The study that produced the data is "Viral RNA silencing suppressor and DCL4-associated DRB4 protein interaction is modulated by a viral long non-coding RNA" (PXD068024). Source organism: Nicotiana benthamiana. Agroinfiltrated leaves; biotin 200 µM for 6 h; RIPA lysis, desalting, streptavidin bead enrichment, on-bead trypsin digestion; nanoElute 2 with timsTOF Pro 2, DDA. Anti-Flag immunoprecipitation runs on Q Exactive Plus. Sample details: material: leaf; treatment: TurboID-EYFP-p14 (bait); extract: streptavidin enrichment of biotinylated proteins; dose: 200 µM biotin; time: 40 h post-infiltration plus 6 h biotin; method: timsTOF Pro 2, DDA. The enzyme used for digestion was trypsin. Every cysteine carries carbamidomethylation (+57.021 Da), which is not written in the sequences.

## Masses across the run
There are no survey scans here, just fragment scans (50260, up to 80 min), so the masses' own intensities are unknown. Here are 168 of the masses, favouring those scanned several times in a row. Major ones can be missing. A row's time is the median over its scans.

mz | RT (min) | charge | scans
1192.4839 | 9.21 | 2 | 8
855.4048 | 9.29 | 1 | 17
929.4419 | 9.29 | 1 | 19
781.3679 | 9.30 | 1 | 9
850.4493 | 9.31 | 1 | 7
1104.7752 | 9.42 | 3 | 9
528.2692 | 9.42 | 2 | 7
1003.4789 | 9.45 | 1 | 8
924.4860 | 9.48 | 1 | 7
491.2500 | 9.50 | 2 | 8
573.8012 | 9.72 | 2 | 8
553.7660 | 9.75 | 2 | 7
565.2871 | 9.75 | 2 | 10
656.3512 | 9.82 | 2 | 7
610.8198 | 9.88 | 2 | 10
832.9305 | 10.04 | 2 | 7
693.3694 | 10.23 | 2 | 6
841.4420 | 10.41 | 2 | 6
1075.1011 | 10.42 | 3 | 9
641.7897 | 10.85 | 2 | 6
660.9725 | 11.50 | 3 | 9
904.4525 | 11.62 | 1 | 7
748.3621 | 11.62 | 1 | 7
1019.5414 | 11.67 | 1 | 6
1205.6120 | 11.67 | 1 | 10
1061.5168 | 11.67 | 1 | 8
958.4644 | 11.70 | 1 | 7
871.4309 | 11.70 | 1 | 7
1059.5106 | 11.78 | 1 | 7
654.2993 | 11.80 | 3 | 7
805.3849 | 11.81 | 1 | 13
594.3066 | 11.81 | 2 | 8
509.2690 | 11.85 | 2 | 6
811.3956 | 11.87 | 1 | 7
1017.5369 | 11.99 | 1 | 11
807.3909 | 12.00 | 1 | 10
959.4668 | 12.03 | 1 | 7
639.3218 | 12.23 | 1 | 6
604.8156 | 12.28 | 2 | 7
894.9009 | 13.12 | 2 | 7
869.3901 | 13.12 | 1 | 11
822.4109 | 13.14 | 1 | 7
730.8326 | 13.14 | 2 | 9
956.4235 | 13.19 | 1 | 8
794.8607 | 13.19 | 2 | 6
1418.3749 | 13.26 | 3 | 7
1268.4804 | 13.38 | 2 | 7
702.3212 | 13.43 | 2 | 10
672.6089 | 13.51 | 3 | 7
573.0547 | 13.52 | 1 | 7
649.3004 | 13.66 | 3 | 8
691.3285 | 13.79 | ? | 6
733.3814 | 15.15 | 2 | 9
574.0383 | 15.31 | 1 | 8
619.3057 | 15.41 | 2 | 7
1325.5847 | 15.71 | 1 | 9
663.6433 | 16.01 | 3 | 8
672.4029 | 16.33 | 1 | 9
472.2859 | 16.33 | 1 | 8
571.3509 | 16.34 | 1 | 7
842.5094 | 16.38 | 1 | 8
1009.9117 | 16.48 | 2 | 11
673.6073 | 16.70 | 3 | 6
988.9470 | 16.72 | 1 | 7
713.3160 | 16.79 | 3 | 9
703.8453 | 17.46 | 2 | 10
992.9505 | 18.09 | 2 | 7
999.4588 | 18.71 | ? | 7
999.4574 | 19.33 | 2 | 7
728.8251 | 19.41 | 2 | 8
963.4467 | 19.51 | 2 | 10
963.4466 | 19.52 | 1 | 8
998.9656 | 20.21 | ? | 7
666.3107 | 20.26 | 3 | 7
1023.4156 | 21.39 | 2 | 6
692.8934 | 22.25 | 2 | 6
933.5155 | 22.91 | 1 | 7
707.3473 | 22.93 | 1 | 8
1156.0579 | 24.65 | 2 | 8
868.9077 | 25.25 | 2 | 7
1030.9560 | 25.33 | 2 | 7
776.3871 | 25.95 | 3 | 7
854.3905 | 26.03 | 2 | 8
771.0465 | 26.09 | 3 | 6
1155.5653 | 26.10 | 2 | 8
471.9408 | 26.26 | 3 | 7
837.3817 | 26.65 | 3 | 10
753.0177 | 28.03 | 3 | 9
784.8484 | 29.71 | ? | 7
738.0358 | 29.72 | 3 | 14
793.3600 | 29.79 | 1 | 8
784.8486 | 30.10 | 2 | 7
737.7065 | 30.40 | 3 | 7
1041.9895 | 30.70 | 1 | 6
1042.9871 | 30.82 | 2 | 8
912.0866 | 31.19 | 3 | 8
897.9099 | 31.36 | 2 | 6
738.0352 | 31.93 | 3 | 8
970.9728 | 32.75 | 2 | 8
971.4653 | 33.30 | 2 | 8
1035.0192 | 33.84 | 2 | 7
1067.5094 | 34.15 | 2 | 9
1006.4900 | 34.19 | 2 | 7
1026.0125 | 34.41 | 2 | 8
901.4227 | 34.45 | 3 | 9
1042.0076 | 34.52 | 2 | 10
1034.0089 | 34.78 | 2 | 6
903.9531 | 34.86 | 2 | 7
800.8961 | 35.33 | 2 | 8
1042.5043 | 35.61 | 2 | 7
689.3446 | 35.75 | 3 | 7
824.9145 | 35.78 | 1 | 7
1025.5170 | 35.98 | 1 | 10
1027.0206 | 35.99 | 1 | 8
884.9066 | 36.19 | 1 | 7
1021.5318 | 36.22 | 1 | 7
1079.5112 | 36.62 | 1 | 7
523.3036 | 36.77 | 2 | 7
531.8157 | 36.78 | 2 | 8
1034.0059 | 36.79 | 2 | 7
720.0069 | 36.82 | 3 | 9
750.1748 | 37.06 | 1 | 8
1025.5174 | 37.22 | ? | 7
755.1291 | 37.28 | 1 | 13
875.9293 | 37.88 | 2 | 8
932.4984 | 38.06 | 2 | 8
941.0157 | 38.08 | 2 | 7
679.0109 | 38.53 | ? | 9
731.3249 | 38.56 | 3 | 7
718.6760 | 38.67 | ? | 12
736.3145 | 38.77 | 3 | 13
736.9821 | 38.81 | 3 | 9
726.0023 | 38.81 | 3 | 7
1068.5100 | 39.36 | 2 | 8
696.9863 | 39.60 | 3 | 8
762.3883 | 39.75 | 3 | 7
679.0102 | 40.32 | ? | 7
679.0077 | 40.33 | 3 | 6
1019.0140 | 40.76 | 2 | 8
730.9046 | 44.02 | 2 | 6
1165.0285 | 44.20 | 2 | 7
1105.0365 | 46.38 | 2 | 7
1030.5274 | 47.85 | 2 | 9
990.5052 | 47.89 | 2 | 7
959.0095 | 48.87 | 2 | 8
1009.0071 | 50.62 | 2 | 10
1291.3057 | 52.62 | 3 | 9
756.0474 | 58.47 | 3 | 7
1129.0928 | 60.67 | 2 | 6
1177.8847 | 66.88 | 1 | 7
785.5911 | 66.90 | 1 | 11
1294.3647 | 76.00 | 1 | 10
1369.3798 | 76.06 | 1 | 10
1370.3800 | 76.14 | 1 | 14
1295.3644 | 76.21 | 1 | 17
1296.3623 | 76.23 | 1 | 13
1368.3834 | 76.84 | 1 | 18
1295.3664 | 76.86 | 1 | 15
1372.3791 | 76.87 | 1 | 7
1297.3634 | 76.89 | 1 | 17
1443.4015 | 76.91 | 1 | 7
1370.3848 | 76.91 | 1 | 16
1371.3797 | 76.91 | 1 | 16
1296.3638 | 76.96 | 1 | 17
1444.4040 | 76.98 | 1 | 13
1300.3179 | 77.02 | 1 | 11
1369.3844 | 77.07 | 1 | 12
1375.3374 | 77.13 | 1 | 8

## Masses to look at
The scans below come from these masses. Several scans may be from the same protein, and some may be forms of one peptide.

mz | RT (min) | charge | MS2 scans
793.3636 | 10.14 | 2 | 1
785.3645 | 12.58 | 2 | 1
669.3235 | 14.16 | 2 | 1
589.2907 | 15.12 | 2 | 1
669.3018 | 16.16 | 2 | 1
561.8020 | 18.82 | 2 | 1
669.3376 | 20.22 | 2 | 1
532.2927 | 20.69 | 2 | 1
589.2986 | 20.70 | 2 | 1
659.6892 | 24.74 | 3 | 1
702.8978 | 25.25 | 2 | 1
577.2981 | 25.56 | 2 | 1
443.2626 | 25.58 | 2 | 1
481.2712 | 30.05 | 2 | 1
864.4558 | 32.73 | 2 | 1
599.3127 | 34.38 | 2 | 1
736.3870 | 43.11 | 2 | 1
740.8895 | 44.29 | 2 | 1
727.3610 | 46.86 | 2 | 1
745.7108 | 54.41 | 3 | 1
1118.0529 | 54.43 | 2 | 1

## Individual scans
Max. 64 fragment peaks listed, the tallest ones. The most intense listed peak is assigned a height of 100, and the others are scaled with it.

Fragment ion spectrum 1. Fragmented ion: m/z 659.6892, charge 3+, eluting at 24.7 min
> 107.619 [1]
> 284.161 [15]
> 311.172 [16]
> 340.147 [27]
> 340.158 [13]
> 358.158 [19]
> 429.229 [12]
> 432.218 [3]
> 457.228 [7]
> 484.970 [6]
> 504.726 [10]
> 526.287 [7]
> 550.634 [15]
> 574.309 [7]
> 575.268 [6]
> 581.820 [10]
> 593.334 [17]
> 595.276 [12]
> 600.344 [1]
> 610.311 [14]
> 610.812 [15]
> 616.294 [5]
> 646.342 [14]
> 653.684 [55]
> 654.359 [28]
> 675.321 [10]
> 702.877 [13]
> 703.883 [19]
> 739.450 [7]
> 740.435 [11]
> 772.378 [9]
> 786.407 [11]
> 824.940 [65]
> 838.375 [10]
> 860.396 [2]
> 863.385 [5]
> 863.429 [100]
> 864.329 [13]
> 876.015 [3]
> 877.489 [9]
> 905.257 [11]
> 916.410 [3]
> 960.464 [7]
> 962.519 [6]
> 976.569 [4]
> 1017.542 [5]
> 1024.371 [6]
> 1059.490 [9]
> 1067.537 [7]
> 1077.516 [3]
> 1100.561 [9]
What each peak is: 740.435 y6; 877.489 y7 +H; 976.569 y8 +V; 581.820 y10++ +EG; 646.342 y11++ +E; 702.877 y12++ +I; 824.940 y14++ +PF; 1100.561 b10; 311.172 b3-H2O; 610.311 b11-H2O++; 610.812 b11-NH3++; 653.684 prec-H2O+++; 340.158 int. PQN; 616.294 int. PFIEE
Peptide call: EAKPFIEEGVHPQNLIR
Chance of being right: 0.90
Other possibilities: none
Source protein: T-complex protein 1 subunit eta (LOC104236456, A0A1U7XG93, Nicotiana sylvestris)

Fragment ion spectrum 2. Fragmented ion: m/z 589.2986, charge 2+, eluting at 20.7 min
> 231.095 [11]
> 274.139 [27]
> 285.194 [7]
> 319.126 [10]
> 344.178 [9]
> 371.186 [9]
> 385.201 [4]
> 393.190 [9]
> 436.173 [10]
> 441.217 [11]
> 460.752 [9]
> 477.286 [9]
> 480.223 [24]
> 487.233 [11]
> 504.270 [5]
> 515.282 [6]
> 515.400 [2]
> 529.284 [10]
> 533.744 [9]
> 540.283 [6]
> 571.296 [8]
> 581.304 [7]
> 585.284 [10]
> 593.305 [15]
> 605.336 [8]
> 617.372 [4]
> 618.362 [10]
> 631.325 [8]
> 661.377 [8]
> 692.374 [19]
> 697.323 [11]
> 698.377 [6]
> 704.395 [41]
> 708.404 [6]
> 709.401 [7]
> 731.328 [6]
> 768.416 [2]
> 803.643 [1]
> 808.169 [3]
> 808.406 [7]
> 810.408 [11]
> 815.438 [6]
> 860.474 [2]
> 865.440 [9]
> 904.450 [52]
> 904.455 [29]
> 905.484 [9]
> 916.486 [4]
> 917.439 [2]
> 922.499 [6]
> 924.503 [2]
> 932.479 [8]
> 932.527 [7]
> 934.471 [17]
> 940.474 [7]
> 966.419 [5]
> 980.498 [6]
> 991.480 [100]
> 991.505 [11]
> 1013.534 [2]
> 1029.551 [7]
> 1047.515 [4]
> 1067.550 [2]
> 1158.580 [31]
What each peak is: 393.190 y3 +SMR; 480.223 y4 +S; 593.305 y5 +I; 692.374 y6 +V; 904.455 y8 +PD; 991.480 y9 +S; 274.139 b3 +SVS; 371.186 b4 +P; 585.284 b6 +DV; 698.377 b7 +I; 487.233 y9-H2O++
Peptide call: SVSPDVISSMR
Chance of being right: 0.99
Other possibilities: none
Source protein: Myosin-6-like (LOC104242311, A0A1U7Y8Q9, Nicotiana sylvestris)

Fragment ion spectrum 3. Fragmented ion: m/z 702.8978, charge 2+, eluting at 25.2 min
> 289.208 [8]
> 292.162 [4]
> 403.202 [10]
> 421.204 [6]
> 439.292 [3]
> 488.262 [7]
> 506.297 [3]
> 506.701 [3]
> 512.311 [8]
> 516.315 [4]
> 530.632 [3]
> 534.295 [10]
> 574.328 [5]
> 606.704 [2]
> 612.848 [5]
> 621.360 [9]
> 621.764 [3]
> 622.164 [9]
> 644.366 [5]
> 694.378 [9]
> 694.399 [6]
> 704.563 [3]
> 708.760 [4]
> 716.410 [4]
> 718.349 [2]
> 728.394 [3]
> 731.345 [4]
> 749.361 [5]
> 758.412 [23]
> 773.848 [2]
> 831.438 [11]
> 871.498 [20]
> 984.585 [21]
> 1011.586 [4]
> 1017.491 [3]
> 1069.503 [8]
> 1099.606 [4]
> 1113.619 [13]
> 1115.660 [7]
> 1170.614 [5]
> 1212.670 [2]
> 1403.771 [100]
What each peak is: 516.315 y4; 644.366 y5 +Q; 758.412 y6 +N; 871.498 y7 +I; 984.585 y8 +L; 1113.619 y9 +E; 621.360 y10++ +K; 292.162 b2 +YK; 421.204 b3 +E; 534.295 b4 +L; 612.848 y10-NH3++; 403.202 b3-H2O; 1212.670 b10-H2O; 506.297 a4; 694.378 prec-NH3++
Peptide call: YKELINQLDIR
Chance of being right: 0.99
Other possibilities: none
Source protein: Small ribosomal subunit protein uS15c (rps15, Q3C1P7, Nicotiana sylvestris)

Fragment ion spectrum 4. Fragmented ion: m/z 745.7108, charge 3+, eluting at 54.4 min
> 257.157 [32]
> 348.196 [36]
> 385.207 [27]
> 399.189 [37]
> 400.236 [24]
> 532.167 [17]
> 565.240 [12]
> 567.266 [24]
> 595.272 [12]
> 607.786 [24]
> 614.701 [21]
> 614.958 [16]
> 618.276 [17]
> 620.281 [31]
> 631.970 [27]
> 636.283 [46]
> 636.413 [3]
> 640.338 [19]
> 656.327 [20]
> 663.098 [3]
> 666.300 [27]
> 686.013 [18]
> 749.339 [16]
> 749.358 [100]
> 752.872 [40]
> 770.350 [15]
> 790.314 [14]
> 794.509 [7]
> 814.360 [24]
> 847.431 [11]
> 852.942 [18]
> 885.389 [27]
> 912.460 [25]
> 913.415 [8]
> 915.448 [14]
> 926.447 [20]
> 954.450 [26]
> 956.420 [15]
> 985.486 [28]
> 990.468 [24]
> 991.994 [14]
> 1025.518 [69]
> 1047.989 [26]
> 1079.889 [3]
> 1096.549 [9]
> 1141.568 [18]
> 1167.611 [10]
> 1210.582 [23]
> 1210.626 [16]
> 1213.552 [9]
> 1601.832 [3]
What each peak is: 565.240 y5; 636.283 y6 +A; 749.358 y7 +L; 1025.518 y9 +LY; 1096.549 y10 +A; 1167.611 y11 +A; 990.468 y19++; 1210.582 b13; 618.276 y6-H2O; 385.207 int. EAAL
Peptide call: GVVPTAEDVAEAALYLASDESK
Chance of being right: 0.90
Other possibilities: none
Source protein: Secoisolariciresinol dehydrogenase-like (LOC104219566, A0A1U7W1Q3, Nicotiana sylvestris)

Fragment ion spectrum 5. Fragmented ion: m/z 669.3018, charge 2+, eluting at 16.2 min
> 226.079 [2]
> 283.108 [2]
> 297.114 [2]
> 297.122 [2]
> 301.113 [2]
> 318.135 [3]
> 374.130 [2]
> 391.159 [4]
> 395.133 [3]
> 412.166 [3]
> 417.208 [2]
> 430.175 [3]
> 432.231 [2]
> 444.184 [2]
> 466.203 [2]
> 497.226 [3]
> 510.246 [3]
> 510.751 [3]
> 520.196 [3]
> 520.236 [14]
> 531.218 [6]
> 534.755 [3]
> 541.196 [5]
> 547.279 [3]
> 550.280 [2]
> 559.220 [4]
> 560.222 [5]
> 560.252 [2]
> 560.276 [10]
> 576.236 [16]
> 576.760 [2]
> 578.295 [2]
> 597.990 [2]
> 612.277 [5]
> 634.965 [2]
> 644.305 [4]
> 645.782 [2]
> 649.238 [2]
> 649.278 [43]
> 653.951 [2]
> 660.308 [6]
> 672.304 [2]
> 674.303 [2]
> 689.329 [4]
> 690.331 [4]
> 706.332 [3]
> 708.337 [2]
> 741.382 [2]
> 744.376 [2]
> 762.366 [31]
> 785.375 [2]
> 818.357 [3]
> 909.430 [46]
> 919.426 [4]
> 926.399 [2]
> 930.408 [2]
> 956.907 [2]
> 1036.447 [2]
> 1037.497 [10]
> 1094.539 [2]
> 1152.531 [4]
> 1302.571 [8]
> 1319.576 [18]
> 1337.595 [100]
What each peak is: 520.236 y4; 649.278 y5 +E; 762.366 y6 +I; 909.430 y7 +F; 1037.497 y8 +Q; 1152.531 y9 +D; 576.760 y9++; 612.277 y10++ +A; 301.113 b4; 576.236 b6 +QF; 689.329 b7 +I; 818.357 b8 +E; 510.246 y8-H2O++; 283.108 b4-H2O; 559.220 b6-NH3; 672.304 b7-NH3; 660.308 prec-H2O++; 1337.595 prec; 391.159 int. DQF; 510.751 y8-H2O++ M+1
Peptide call: GGADQFIEESER
Chance of being right: 0.99
Other possibilities: none
Source protein: T-complex protein 1 subunit eta (LOC104236456, A0A1U7XG93, Nicotiana sylvestris)

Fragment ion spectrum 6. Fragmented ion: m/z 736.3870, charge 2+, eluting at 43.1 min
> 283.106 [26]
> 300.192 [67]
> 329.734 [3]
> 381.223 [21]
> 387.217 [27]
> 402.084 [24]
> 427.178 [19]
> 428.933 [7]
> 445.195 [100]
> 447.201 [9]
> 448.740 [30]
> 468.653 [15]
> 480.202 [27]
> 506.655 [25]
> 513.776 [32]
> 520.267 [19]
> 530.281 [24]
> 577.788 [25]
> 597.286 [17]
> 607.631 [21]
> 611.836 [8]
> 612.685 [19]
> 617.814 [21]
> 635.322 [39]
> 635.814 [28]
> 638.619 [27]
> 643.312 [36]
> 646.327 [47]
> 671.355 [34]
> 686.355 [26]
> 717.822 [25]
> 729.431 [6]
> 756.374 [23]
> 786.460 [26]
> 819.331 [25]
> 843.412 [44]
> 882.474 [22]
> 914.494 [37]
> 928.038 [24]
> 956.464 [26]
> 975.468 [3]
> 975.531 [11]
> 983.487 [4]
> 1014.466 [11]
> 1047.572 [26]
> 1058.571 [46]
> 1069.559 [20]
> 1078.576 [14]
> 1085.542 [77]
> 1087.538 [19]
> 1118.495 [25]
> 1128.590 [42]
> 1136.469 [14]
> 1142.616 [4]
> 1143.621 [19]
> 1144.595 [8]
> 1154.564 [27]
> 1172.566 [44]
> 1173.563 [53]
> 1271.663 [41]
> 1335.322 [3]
What each peak is: 300.192 y3 +PAI; 387.217 y4 +S; 914.494 y8; 1142.616 y10 +DI; 1271.663 y11 +E; 445.195 b4; 843.412 b7 +IER; 1085.542 b9 +EL; 1172.566 b10 +S; 635.322 b11++ +P; 448.740 y8-H2O++; 427.178 b4-H2O; 1154.564 b10-H2O; 577.788 b10-H2O++; 1173.563 b10 M+1
Peptide call: SLEDIERELSPAI
Chance of being right: 0.99
Other possibilities: none
Source protein: Plastidic glucose transporter 4 (LOC104240149, A0A1U7Y1X0, Nicotiana sylvestris)

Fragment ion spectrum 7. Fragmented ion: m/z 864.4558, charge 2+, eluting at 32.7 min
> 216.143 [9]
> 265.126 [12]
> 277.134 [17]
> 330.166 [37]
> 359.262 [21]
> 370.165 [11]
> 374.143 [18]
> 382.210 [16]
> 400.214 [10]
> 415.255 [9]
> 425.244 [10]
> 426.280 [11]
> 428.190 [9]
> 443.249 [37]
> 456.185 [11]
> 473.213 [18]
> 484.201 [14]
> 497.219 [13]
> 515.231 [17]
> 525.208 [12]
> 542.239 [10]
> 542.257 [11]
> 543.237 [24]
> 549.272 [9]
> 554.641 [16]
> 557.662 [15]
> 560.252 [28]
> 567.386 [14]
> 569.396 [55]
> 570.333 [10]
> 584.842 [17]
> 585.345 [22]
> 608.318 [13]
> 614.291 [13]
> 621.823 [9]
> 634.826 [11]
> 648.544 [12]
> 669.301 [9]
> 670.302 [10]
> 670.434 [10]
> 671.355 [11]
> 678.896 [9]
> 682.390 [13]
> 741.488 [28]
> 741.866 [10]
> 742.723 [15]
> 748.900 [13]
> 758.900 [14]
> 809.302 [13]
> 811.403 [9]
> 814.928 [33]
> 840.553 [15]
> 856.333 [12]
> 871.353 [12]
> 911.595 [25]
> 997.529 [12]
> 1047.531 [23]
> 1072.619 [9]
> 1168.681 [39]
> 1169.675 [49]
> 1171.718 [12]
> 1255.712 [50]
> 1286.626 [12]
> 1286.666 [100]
What each peak is: 359.262 y3 +LVK; 569.396 y5 +PL; 741.488 y7 +AT; 840.553 y8 +V; 911.595 y9 +A; 1168.681 y11 +PC; 584.842 y11++; 1255.712 y12 +S; 814.928 y15++ +NCV; 374.143 b3 +VNC; 473.213 b4 +V; 560.252 b5 +S; 748.900 y14-H2O++; 456.185 b4-NH3; 542.239 b5-H2O; 871.353 b8-NH3; 585.345 y11++ M+1; 1169.675 y11 M+1
Peptide call: VNCVSPCAVATPLLVK
Chance of being right: 0.99
Other possibilities: none
Source protein: Secoisolariciresinol dehydrogenase-like (LOC104219566, A0A1U7W1Q3, Nicotiana sylvestris)
Probably co-isolated: TIDLPAADEVSNLGVSK, 2+, precursor 864.96. Ions: 330.166 b3; 443.249 b4; 1047.531 y10; 1286.666 y13

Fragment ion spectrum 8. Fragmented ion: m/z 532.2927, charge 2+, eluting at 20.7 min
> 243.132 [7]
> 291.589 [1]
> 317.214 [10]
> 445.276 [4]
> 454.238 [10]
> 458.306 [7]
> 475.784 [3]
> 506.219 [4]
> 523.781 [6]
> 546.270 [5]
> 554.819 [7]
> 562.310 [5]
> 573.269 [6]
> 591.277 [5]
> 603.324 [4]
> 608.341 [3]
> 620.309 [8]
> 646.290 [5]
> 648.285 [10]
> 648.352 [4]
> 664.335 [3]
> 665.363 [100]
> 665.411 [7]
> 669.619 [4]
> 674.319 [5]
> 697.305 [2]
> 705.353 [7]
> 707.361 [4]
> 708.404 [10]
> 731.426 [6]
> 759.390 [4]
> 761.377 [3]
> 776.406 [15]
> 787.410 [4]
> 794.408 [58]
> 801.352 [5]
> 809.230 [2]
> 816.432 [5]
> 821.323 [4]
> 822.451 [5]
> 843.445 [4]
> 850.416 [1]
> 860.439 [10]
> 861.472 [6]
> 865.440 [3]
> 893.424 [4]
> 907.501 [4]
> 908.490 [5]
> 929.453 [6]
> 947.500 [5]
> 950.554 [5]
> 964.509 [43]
What each peak is: 317.214 y3 +IGK; 445.276 y4 +Q; 608.341 y5 +Y; 665.363 y6 +G; 794.408 y7 +E; 907.501 y8 +L; 964.509 y9 +G; 860.439 b8; 776.406 y7-H2O; 947.500 y9-NH3; 523.781 prec-NH3++; 243.132 int. LE
Peptide call: VGLEGYQIGK
Chance of being right: 0.99
Other possibilities: none
Source protein: Myosin-6-like (LOC104242311, A0A1U7Y8Q9, Nicotiana sylvestris)

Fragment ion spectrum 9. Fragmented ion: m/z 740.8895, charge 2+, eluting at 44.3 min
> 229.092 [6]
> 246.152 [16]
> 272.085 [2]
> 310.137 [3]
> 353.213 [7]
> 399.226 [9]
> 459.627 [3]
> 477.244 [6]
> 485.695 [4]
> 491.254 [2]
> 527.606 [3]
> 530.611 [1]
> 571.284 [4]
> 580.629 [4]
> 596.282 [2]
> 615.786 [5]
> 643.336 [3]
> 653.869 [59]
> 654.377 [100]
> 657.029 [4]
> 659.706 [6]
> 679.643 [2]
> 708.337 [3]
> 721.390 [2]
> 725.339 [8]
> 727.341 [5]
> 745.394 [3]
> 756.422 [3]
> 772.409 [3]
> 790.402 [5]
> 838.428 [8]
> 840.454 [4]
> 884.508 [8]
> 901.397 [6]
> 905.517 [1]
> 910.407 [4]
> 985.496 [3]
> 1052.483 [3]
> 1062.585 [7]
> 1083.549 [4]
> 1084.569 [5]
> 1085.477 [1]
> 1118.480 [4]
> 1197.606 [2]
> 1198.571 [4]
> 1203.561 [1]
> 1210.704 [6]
What each peak is: 491.254 y5; 725.339 y7 +FS; 838.428 y8 +L; 985.496 y9 +F; 399.226 b4; 643.336 b6 +PF; 756.422 b7 +L
Peptide call: IGIDPFLFSSDAAK
Chance of being right: 0.90
Other possibilities: none
Source protein: Probable Xaa-Pro aminopeptidase P (LOC107806320, A0A1S4BAN0, Nicotiana tabacum)

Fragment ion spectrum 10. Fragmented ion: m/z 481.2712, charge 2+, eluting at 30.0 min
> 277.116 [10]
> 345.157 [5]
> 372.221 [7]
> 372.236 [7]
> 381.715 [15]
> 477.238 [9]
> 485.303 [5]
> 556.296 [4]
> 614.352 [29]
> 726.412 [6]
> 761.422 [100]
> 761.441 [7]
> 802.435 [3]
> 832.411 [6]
What each peak is: 372.221 y4; 485.303 y5 +I; 614.352 y6 +E; 761.422 y7 +F; 477.238 b4
Peptide call: SIFEIPGAK
Chance of being right: 0.99
Other possibilities: none
Source protein: LL-diaminopimelate aminotransferase, chloroplastic (LOC104245927, A0A1U7YA11, Nicotiana sylvestris)

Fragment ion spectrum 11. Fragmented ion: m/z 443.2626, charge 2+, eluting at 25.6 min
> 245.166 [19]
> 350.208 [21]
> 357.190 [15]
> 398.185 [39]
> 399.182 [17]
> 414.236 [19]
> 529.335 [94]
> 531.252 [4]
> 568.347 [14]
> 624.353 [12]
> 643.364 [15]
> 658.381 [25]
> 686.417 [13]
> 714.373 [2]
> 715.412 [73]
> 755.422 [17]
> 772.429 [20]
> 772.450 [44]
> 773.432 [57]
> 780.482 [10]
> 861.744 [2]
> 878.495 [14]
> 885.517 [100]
What each peak is: 529.335 y5; 715.412 y6 +W; 772.429 y7 +G; 357.190 b3 +LGW; 755.422 y7-NH3; 624.353 b6-H2O; 885.517 prec
Peptide call: LGWTAIPK
Chance of being right: 0.70
Other possibilities: none
Source protein: LL-diaminopimelate aminotransferase, chloroplastic (LOC104245927, A0A1U7YA11, Nicotiana sylvestris), if the peptide is right

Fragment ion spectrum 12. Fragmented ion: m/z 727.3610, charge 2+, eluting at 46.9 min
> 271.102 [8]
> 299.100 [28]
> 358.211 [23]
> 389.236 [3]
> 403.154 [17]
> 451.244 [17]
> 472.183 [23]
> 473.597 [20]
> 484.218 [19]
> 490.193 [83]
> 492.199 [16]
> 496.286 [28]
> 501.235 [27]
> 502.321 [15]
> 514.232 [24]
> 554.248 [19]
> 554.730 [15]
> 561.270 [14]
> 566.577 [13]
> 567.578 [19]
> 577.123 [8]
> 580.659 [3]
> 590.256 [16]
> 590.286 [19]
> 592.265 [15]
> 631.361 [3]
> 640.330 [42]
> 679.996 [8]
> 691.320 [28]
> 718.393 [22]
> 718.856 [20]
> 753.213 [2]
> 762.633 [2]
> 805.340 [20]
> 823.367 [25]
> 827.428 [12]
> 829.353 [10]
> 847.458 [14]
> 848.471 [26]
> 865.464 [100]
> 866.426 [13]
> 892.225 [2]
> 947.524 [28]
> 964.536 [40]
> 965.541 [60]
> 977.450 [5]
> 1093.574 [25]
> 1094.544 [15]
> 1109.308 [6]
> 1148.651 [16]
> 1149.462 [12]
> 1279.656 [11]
What each peak is: 389.236 y3 +LEK; 502.321 y4 +I; 631.361 y5 +E; 718.393 y6 +S; 865.464 y7 +F; 964.536 y8 +V; 1093.574 y9 +E; 1279.656 y10 +W; 640.330 y10++; 490.193 b4; 823.367 b7 +VFS; 847.458 y7-H2O; 472.183 b4-H2O; 805.340 b7-H2O; 718.856 prec-NH3++
Peptide call: SSWEVFSEILEK
Chance of being right: 0.99
Other possibilities: none
Source protein: LL-diaminopimelate aminotransferase, chloroplastic (LOC104245927, A0A1U7YA11, Nicotiana sylvestris)

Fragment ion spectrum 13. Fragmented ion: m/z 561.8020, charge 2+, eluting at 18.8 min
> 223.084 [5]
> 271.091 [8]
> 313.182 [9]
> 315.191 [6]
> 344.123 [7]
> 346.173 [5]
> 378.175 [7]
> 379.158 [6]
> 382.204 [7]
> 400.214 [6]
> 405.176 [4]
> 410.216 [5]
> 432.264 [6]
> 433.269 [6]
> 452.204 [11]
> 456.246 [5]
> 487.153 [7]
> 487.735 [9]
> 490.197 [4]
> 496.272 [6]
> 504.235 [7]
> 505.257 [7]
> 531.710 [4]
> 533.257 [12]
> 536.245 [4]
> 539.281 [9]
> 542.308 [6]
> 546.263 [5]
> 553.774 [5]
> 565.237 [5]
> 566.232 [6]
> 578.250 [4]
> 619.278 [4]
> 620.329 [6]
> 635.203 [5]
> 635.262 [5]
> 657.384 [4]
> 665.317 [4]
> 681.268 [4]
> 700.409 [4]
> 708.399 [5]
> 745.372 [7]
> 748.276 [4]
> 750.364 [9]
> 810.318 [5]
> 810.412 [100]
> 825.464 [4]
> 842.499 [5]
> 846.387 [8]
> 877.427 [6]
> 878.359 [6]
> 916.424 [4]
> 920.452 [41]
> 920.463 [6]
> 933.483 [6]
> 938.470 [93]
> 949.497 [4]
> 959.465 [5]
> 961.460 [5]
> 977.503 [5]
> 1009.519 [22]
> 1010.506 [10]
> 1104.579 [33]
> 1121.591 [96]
What each peak is: 432.264 y3 +WVK; 810.412 y6 +SYQ; 938.470 y7 +Q; 1009.519 y8 +A; 505.257 y8++; 313.182 b3 +LAQ; 400.214 b4 +S; 877.427 b7 +YQW; 542.308 y4-H2O; 920.463 y7-H2O; 382.204 b4-H2O; 546.263 b5-NH3; 959.465 b8-NH3; 379.158 int. QSY; 565.237 int. SYQW
Peptide call: LAQSYQWVK
Chance of being right: 0.99
Other possibilities: none
Source protein: Protein-tyrosine-phosphatase IBR5-like (LOC104213266, A0A1U7VGQ7, Nicotiana sylvestris)

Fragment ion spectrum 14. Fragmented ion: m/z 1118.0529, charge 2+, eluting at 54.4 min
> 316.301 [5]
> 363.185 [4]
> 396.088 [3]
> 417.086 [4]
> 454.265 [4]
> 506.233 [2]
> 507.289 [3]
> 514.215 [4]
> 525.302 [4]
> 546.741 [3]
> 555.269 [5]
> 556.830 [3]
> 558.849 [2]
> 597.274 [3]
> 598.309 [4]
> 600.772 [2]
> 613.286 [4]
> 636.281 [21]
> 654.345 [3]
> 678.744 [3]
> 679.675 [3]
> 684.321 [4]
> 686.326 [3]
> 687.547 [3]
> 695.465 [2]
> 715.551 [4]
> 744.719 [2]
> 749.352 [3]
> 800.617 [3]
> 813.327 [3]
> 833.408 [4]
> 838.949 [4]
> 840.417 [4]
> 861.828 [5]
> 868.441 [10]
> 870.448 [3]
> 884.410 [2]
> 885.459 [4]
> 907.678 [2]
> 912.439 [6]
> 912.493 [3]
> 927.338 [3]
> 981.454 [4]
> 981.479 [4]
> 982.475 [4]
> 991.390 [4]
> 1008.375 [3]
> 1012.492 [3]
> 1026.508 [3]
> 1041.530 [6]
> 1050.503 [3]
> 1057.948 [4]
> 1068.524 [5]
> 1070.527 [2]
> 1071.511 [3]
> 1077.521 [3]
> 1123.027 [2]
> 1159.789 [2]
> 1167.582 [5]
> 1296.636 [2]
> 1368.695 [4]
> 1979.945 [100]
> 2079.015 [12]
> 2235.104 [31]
What each peak is: 363.185 y3 +ESK; 636.281 y6 +ASD; 912.439 y8 +YL; 1167.582 y11 +AAL; 1296.636 y12 +E; 1979.945 y19; 2079.015 y20 +V; 454.265 b5; 525.302 b6 +A; 654.345 b7 +E; 868.441 b9 +DV; 1068.524 b11 +AE; 981.479 y19-H2O++; 507.289 b6-H2O; 1050.503 b11-H2O; 2235.104 prec; 514.215 int. PTAED; 613.286 int. PTAEDV
Peptide call: GVVPTAEDVAEAALYLASDESK
Chance of being right: 0.99
Other possibilities: none
Source protein: Secoisolariciresinol dehydrogenase-like (LOC104219566, A0A1U7W1Q3, Nicotiana sylvestris)

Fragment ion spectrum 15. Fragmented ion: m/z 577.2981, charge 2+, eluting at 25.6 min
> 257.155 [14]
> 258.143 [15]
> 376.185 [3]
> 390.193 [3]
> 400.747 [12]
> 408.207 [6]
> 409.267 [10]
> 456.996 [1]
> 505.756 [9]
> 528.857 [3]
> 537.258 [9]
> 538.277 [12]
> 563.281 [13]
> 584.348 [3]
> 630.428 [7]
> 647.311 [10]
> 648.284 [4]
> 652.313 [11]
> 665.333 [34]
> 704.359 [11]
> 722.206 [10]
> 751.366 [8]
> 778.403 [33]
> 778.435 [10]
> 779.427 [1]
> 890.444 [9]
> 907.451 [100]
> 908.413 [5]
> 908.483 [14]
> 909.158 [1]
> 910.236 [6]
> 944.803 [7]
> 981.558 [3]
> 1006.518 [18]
What each peak is: 390.193 y3 +DQK; 537.258 y4 +F; 665.333 y5 +Q; 778.403 y6 +I; 907.451 y7 +E; 1006.518 y8 +V; 376.185 b3 +FVE; 258.143 y2-NH3; 647.311 y5-H2O
Peptide call: FVEIQFDQK
Chance of being right: 0.99
Other possibilities: none
Source protein: Myosin-6-like (LOC104242311, A0A1U7Y8Q9, Nicotiana sylvestris)

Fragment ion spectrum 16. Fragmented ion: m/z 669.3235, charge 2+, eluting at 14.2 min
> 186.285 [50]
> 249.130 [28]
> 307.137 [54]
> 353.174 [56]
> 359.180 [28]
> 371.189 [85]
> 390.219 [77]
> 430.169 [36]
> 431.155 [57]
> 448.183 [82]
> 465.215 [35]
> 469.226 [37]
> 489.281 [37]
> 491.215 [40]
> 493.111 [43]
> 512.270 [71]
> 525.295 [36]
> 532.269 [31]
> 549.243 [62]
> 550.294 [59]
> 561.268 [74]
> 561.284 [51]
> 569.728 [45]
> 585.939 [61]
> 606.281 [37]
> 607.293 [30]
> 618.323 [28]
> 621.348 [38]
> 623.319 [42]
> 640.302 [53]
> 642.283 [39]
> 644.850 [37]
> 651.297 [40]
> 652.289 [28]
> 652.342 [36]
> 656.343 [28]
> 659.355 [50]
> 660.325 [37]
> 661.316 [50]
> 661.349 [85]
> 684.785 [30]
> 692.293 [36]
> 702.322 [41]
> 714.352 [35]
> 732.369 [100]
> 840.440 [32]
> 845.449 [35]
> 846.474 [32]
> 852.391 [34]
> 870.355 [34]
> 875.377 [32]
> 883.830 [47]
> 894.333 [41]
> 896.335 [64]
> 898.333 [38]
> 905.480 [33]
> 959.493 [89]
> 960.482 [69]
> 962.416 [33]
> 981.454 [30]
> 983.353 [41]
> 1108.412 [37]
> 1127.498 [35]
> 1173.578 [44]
What each peak is: 489.281 y5; 618.323 y6 +E; 732.369 y7 +N; 845.449 y8 +I; 959.493 y9 +N; 606.281 b6; 714.352 y7-H2O; 702.322 b7-H2O; 660.325 prec-H2O++
Peptide call: TGGYNINEVAGSR
Chance of being right: 0.90
Other possibilities: none
Source protein: KH domain-containing protein At4g18375-like (LOC107793851, A0A1S4A5D1, Nicotiana tabacum)

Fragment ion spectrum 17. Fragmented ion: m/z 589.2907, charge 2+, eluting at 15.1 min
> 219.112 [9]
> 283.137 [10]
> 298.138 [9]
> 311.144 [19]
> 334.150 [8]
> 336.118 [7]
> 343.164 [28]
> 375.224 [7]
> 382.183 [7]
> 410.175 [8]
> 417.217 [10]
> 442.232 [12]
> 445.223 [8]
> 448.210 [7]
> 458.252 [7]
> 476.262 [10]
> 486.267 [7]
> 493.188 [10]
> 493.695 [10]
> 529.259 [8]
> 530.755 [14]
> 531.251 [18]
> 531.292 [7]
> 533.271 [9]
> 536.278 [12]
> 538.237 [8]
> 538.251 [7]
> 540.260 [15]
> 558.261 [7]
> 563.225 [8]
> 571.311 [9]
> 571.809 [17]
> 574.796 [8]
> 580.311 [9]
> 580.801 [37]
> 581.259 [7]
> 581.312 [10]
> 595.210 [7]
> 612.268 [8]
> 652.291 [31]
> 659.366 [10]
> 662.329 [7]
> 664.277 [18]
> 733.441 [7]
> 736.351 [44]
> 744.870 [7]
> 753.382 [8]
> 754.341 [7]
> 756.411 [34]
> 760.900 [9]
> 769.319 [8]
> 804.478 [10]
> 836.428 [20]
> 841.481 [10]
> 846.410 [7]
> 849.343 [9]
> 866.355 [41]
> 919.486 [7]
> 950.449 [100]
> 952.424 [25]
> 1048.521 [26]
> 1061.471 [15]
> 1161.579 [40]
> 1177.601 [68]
What each peak is: 375.224 y3 +VEK; 476.262 y4 +T; 736.351 y6 +ME; 950.449 y8 +DV; 343.164 b3 +VQD; 442.232 b4 +V; 458.252 y4-H2O; 1061.471 y9-NH3; 530.755 y9-H2O++; 531.251 y9-NH3++
Peptide call: VQDVMETVEK
Chance of being right: 0.99
Other possibilities: none
Source protein: diaminopimelate decarboxylase (LOC104226168, A0A1U7WQ51, Nicotiana sylvestris)

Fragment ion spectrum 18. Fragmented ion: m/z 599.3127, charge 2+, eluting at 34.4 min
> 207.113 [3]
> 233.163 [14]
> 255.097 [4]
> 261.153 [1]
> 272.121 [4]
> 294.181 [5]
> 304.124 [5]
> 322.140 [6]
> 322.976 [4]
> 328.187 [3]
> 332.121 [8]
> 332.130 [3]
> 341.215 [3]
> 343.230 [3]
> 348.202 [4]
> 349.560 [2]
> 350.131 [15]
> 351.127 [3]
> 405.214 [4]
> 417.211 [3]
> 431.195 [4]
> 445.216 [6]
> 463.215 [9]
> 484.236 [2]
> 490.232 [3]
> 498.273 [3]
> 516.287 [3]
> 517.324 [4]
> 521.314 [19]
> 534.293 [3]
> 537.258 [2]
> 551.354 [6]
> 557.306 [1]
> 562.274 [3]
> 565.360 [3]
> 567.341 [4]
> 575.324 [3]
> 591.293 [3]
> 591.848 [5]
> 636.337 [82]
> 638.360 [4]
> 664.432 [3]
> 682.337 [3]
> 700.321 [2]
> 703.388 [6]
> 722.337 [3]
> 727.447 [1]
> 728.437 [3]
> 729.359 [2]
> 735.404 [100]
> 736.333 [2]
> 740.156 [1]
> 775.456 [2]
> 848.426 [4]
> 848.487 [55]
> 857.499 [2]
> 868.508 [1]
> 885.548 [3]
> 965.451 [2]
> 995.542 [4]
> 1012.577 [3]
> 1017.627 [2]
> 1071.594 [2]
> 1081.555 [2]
What each peak is: 294.181 y2 +FK; 521.314 y5 +GVA; 261.153 y5++; 636.337 y6 +N[+0.9840]; 735.404 y7 +V; 848.487 y8 +L; 995.542 y9 +F; 498.273 y9++; 350.131 b3 +DSF; 463.215 b4 +L; 332.121 b3-H2O; 445.216 b4-H2O; 322.140 a3; 272.121 int. VN[+0.9840]G; 328.187 int. LVN[+0.9840]
Peptide call: DSFLVN[+0.9840]GVAFK
Chance of being right: 0.99
Other possibilities: none
Source protein: T-complex protein 1 subunit eta (LOC104236456, A0A1U7XG93, Nicotiana sylvestris)

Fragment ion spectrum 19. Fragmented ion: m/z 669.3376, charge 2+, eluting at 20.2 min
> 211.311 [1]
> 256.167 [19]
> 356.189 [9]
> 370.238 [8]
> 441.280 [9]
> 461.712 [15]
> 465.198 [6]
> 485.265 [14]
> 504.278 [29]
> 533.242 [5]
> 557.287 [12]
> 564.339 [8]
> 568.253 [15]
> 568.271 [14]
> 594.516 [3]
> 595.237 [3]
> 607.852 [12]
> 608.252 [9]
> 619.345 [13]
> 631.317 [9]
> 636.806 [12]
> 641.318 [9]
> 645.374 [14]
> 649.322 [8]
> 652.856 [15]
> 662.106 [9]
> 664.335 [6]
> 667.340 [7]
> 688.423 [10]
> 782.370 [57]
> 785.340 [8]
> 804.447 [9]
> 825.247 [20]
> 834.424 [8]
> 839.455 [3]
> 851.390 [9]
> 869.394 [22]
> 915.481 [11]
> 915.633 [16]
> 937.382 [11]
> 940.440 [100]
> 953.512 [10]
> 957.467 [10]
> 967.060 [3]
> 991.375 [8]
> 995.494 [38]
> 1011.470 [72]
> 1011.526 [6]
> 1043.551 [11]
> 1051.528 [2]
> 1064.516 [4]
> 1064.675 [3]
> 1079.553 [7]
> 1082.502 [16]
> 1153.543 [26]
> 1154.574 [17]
What each peak is: 504.278 y4; 667.340 y5 +Y; 782.370 y6 +D; 869.394 y7 +S; 940.440 y8 +A; 1011.470 y9 +A; 1082.502 y10 +A; 1153.543 y11 +A; 256.167 b3 +ALA; 649.322 y5-H2O; 851.390 y7-H2O; 461.712 y8-H2O++; 1064.516 y10-H2O; 533.242 y10-NH3++; 568.271 y11-H2O++
Peptide call: ALAAAASDYIESR
Chance of being right: 0.99
Other possibilities: none
Source protein: Transportin-3 (LOC104230262, A0A1U7WRW9, Nicotiana sylvestris)

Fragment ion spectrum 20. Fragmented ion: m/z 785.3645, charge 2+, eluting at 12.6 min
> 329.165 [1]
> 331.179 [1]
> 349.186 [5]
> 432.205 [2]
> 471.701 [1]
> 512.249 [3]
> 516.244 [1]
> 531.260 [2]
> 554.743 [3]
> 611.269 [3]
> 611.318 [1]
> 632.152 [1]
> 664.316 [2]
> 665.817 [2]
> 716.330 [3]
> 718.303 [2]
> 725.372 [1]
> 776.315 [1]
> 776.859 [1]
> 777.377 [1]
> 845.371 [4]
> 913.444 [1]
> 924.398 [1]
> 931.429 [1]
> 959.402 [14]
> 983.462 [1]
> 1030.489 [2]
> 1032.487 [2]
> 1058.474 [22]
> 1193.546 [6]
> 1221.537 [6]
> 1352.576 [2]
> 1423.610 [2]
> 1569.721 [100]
What each peak is: 349.186 y3 +MAK; 512.249 y4 +Y; 611.318 y5 +V; 725.372 y6 +N; 983.462 y8 +EE; 664.316 y11++ +STR; 716.330 b6; 845.371 b7 +E; 959.402 b8 +N; 1058.474 b9 +V; 1221.537 b10 +Y; 611.269 b10++; 1352.576 b11 +M; 1423.610 b12 +A; 331.179 y3-H2O; 471.701 b8-NH3++; 1193.546 a10; 776.859 prec-NH3++; 1569.721 prec
Peptide call: [+42.0106]-AESTREENVYMAK
Chance of being right: 0.99
Other possibilities: none
Source protein: 14-3-3-like protein E (O49997, Nicotiana tabacum)

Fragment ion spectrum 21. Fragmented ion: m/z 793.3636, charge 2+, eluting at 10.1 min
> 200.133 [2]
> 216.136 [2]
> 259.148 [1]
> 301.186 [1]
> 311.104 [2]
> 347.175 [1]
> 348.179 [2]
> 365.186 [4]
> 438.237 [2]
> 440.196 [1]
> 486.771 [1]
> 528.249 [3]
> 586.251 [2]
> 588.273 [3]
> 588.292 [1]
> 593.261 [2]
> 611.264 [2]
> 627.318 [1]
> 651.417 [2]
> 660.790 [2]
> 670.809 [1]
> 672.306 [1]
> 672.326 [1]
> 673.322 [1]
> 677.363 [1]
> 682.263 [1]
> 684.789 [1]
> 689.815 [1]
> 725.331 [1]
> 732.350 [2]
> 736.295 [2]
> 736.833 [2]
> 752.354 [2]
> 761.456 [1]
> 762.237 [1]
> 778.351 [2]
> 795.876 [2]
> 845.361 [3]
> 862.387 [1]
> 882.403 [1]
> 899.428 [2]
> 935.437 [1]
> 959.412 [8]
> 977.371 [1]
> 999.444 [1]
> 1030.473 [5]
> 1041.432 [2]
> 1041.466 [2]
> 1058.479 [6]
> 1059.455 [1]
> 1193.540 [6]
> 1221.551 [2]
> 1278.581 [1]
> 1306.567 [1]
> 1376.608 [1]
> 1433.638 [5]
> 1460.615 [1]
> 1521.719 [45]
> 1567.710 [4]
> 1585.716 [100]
Against scan 20, the neutral mass is about 16.00 Da heavier. Shared peaks include that scan's b7, b8, b9, b10 and b10++. Moved by the same mass, divided by the ion's charge: that scan's y3 to 365.186, y4 to 528.249, y5 to 627.318, y8 to 999.444, y11++ to 672.326.
What each peak is: 365.186 y3 +M[+15.9949]AK; 528.249 y4 +Y; 627.318 y5 +V; 999.444 y8 +EEN; 672.326 y11++ +STR; 736.833 y12++ +E; 845.361 b7; 959.412 b8 +N; 1058.479 b9 +V; 1221.551 b10 +Y; 611.264 b10++; 684.789 b11++ +M[+15.9949]; 301.186 y3-CH4SO; 347.175 y3-H2O; 677.363 y6-CH4SO; 1041.432 b9-NH3; 1193.540 a10; 1585.716 prec
Peptide call: [+42.0106]-AESTREENVYM[+15.9949]AK
Chance of being right: 0.90
Other possibilities: none
Source protein: 14-3-3-like protein E (O49997, Nicotiana tabacum)

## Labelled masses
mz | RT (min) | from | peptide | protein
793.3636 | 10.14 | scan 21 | [+42.0106]-AESTREENVYM[+15.9949]AK | 14-3-3-like protein E (O49997)
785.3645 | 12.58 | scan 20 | [+42.0106]-AESTREENVYMAK | 14-3-3-like protein E (O49997)
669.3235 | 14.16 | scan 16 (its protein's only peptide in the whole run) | TGGYNINEVAGSR | KH domain-containing protein At4g18375-like (A0A1S4A5D1) (rests on one peptide)
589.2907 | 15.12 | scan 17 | VQDVMETVEK | diaminopimelate decarboxylase (A0A1U7WQ51)
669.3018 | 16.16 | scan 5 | GGADQFIEESER | T-complex protein 1 subunit eta (A0A1U7XG93)
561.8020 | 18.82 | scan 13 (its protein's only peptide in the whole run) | LAQSYQWVK | Protein-tyrosine-phosphatase IBR5-like (A0A1U7VGQ7) (rests on one peptide)
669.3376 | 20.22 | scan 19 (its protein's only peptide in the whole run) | ALAAAASDYIESR | Transportin-3 (A0A1U7WRW9) (rests on one peptide)
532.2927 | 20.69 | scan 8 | VGLEGYQIGK | Myosin-6-like (A0A1U7Y8Q9)
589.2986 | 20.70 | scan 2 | SVSPDVISSMR | Myosin-6-like (A0A1U7Y8Q9)
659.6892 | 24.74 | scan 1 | EAKPFIEEGVHPQNLIR | T-complex protein 1 subunit eta (A0A1U7XG93)
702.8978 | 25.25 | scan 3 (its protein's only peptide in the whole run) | YKELINQLDIR | rps15 (rests on one peptide)
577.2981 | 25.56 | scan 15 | FVEIQFDQK | Myosin-6-like (A0A1U7Y8Q9)
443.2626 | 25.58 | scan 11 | LGWTAIPK (uncertain) | LL-diaminopimelate aminotransferase, chloroplastic (A0A1U7YA11), if the peptide is right
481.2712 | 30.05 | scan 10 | SIFEIPGAK | LL-diaminopimelate aminotransferase, chloroplastic (A0A1U7YA11)
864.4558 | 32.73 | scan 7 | VNCVSPCAVATPLLVK | Secoisolariciresinol dehydrogenase-like (A0A1U7W1Q3)
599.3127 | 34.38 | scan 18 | DSFLVN[+0.9840]GVAFK | T-complex protein 1 subunit eta (A0A1U7XG93)
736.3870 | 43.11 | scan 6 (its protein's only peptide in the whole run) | SLEDIERELSPAI | Plastidic glucose transporter 4 (A0A1U7Y1X0) (rests on one peptide)
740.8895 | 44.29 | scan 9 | IGIDPFLFSSDAAK | Probable Xaa-Pro aminopeptidase P (A0A1S4BAN0)
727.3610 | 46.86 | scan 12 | SSWEVFSEILEK | LL-diaminopimelate aminotransferase, chloroplastic (A0A1U7YA11)
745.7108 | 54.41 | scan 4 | GVVPTAEDVAEAALYLASDESK | Secoisolariciresinol dehydrogenase-like (A0A1U7W1Q3)
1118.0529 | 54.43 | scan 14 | GVVPTAEDVAEAALYLASDESK | Secoisolariciresinol dehydrogenase-like (A0A1U7W1Q3)

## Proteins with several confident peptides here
- Scans 1, 5 and 18: 3 peptides of T-complex protein 1 subunit eta (LOC104236456, A0A1U7XG93, Nicotiana sylvestris). These scans cover residues 110-126, 210-220 and 379-390 of its 559 residues.
- Scans 2, 8 and 15: 3 peptides of Myosin-6-like (LOC104242311, A0A1U7Y8Q9, Nicotiana sylvestris). These scans cover residues 219-227, 706-715 and 1443-1453 of its 1512 residues.
- Scans 4, 7 and 14: 2 peptides of Secoisolariciresinol dehydrogenase-like (LOC104219566, A0A1U7W1Q3, Nicotiana sylvestris). These scans cover residues 191-206 and 227-248 of its 280 residues.
- Scans 10 and 12: 2 peptides of LL-diaminopimelate aminotransferase, chloroplastic (LOC104245927, A0A1U7YA11, Nicotiana sylvestris). These scans cover residues 285-293 and 407-418 of its 460 residues. Scan 11 may belong here too.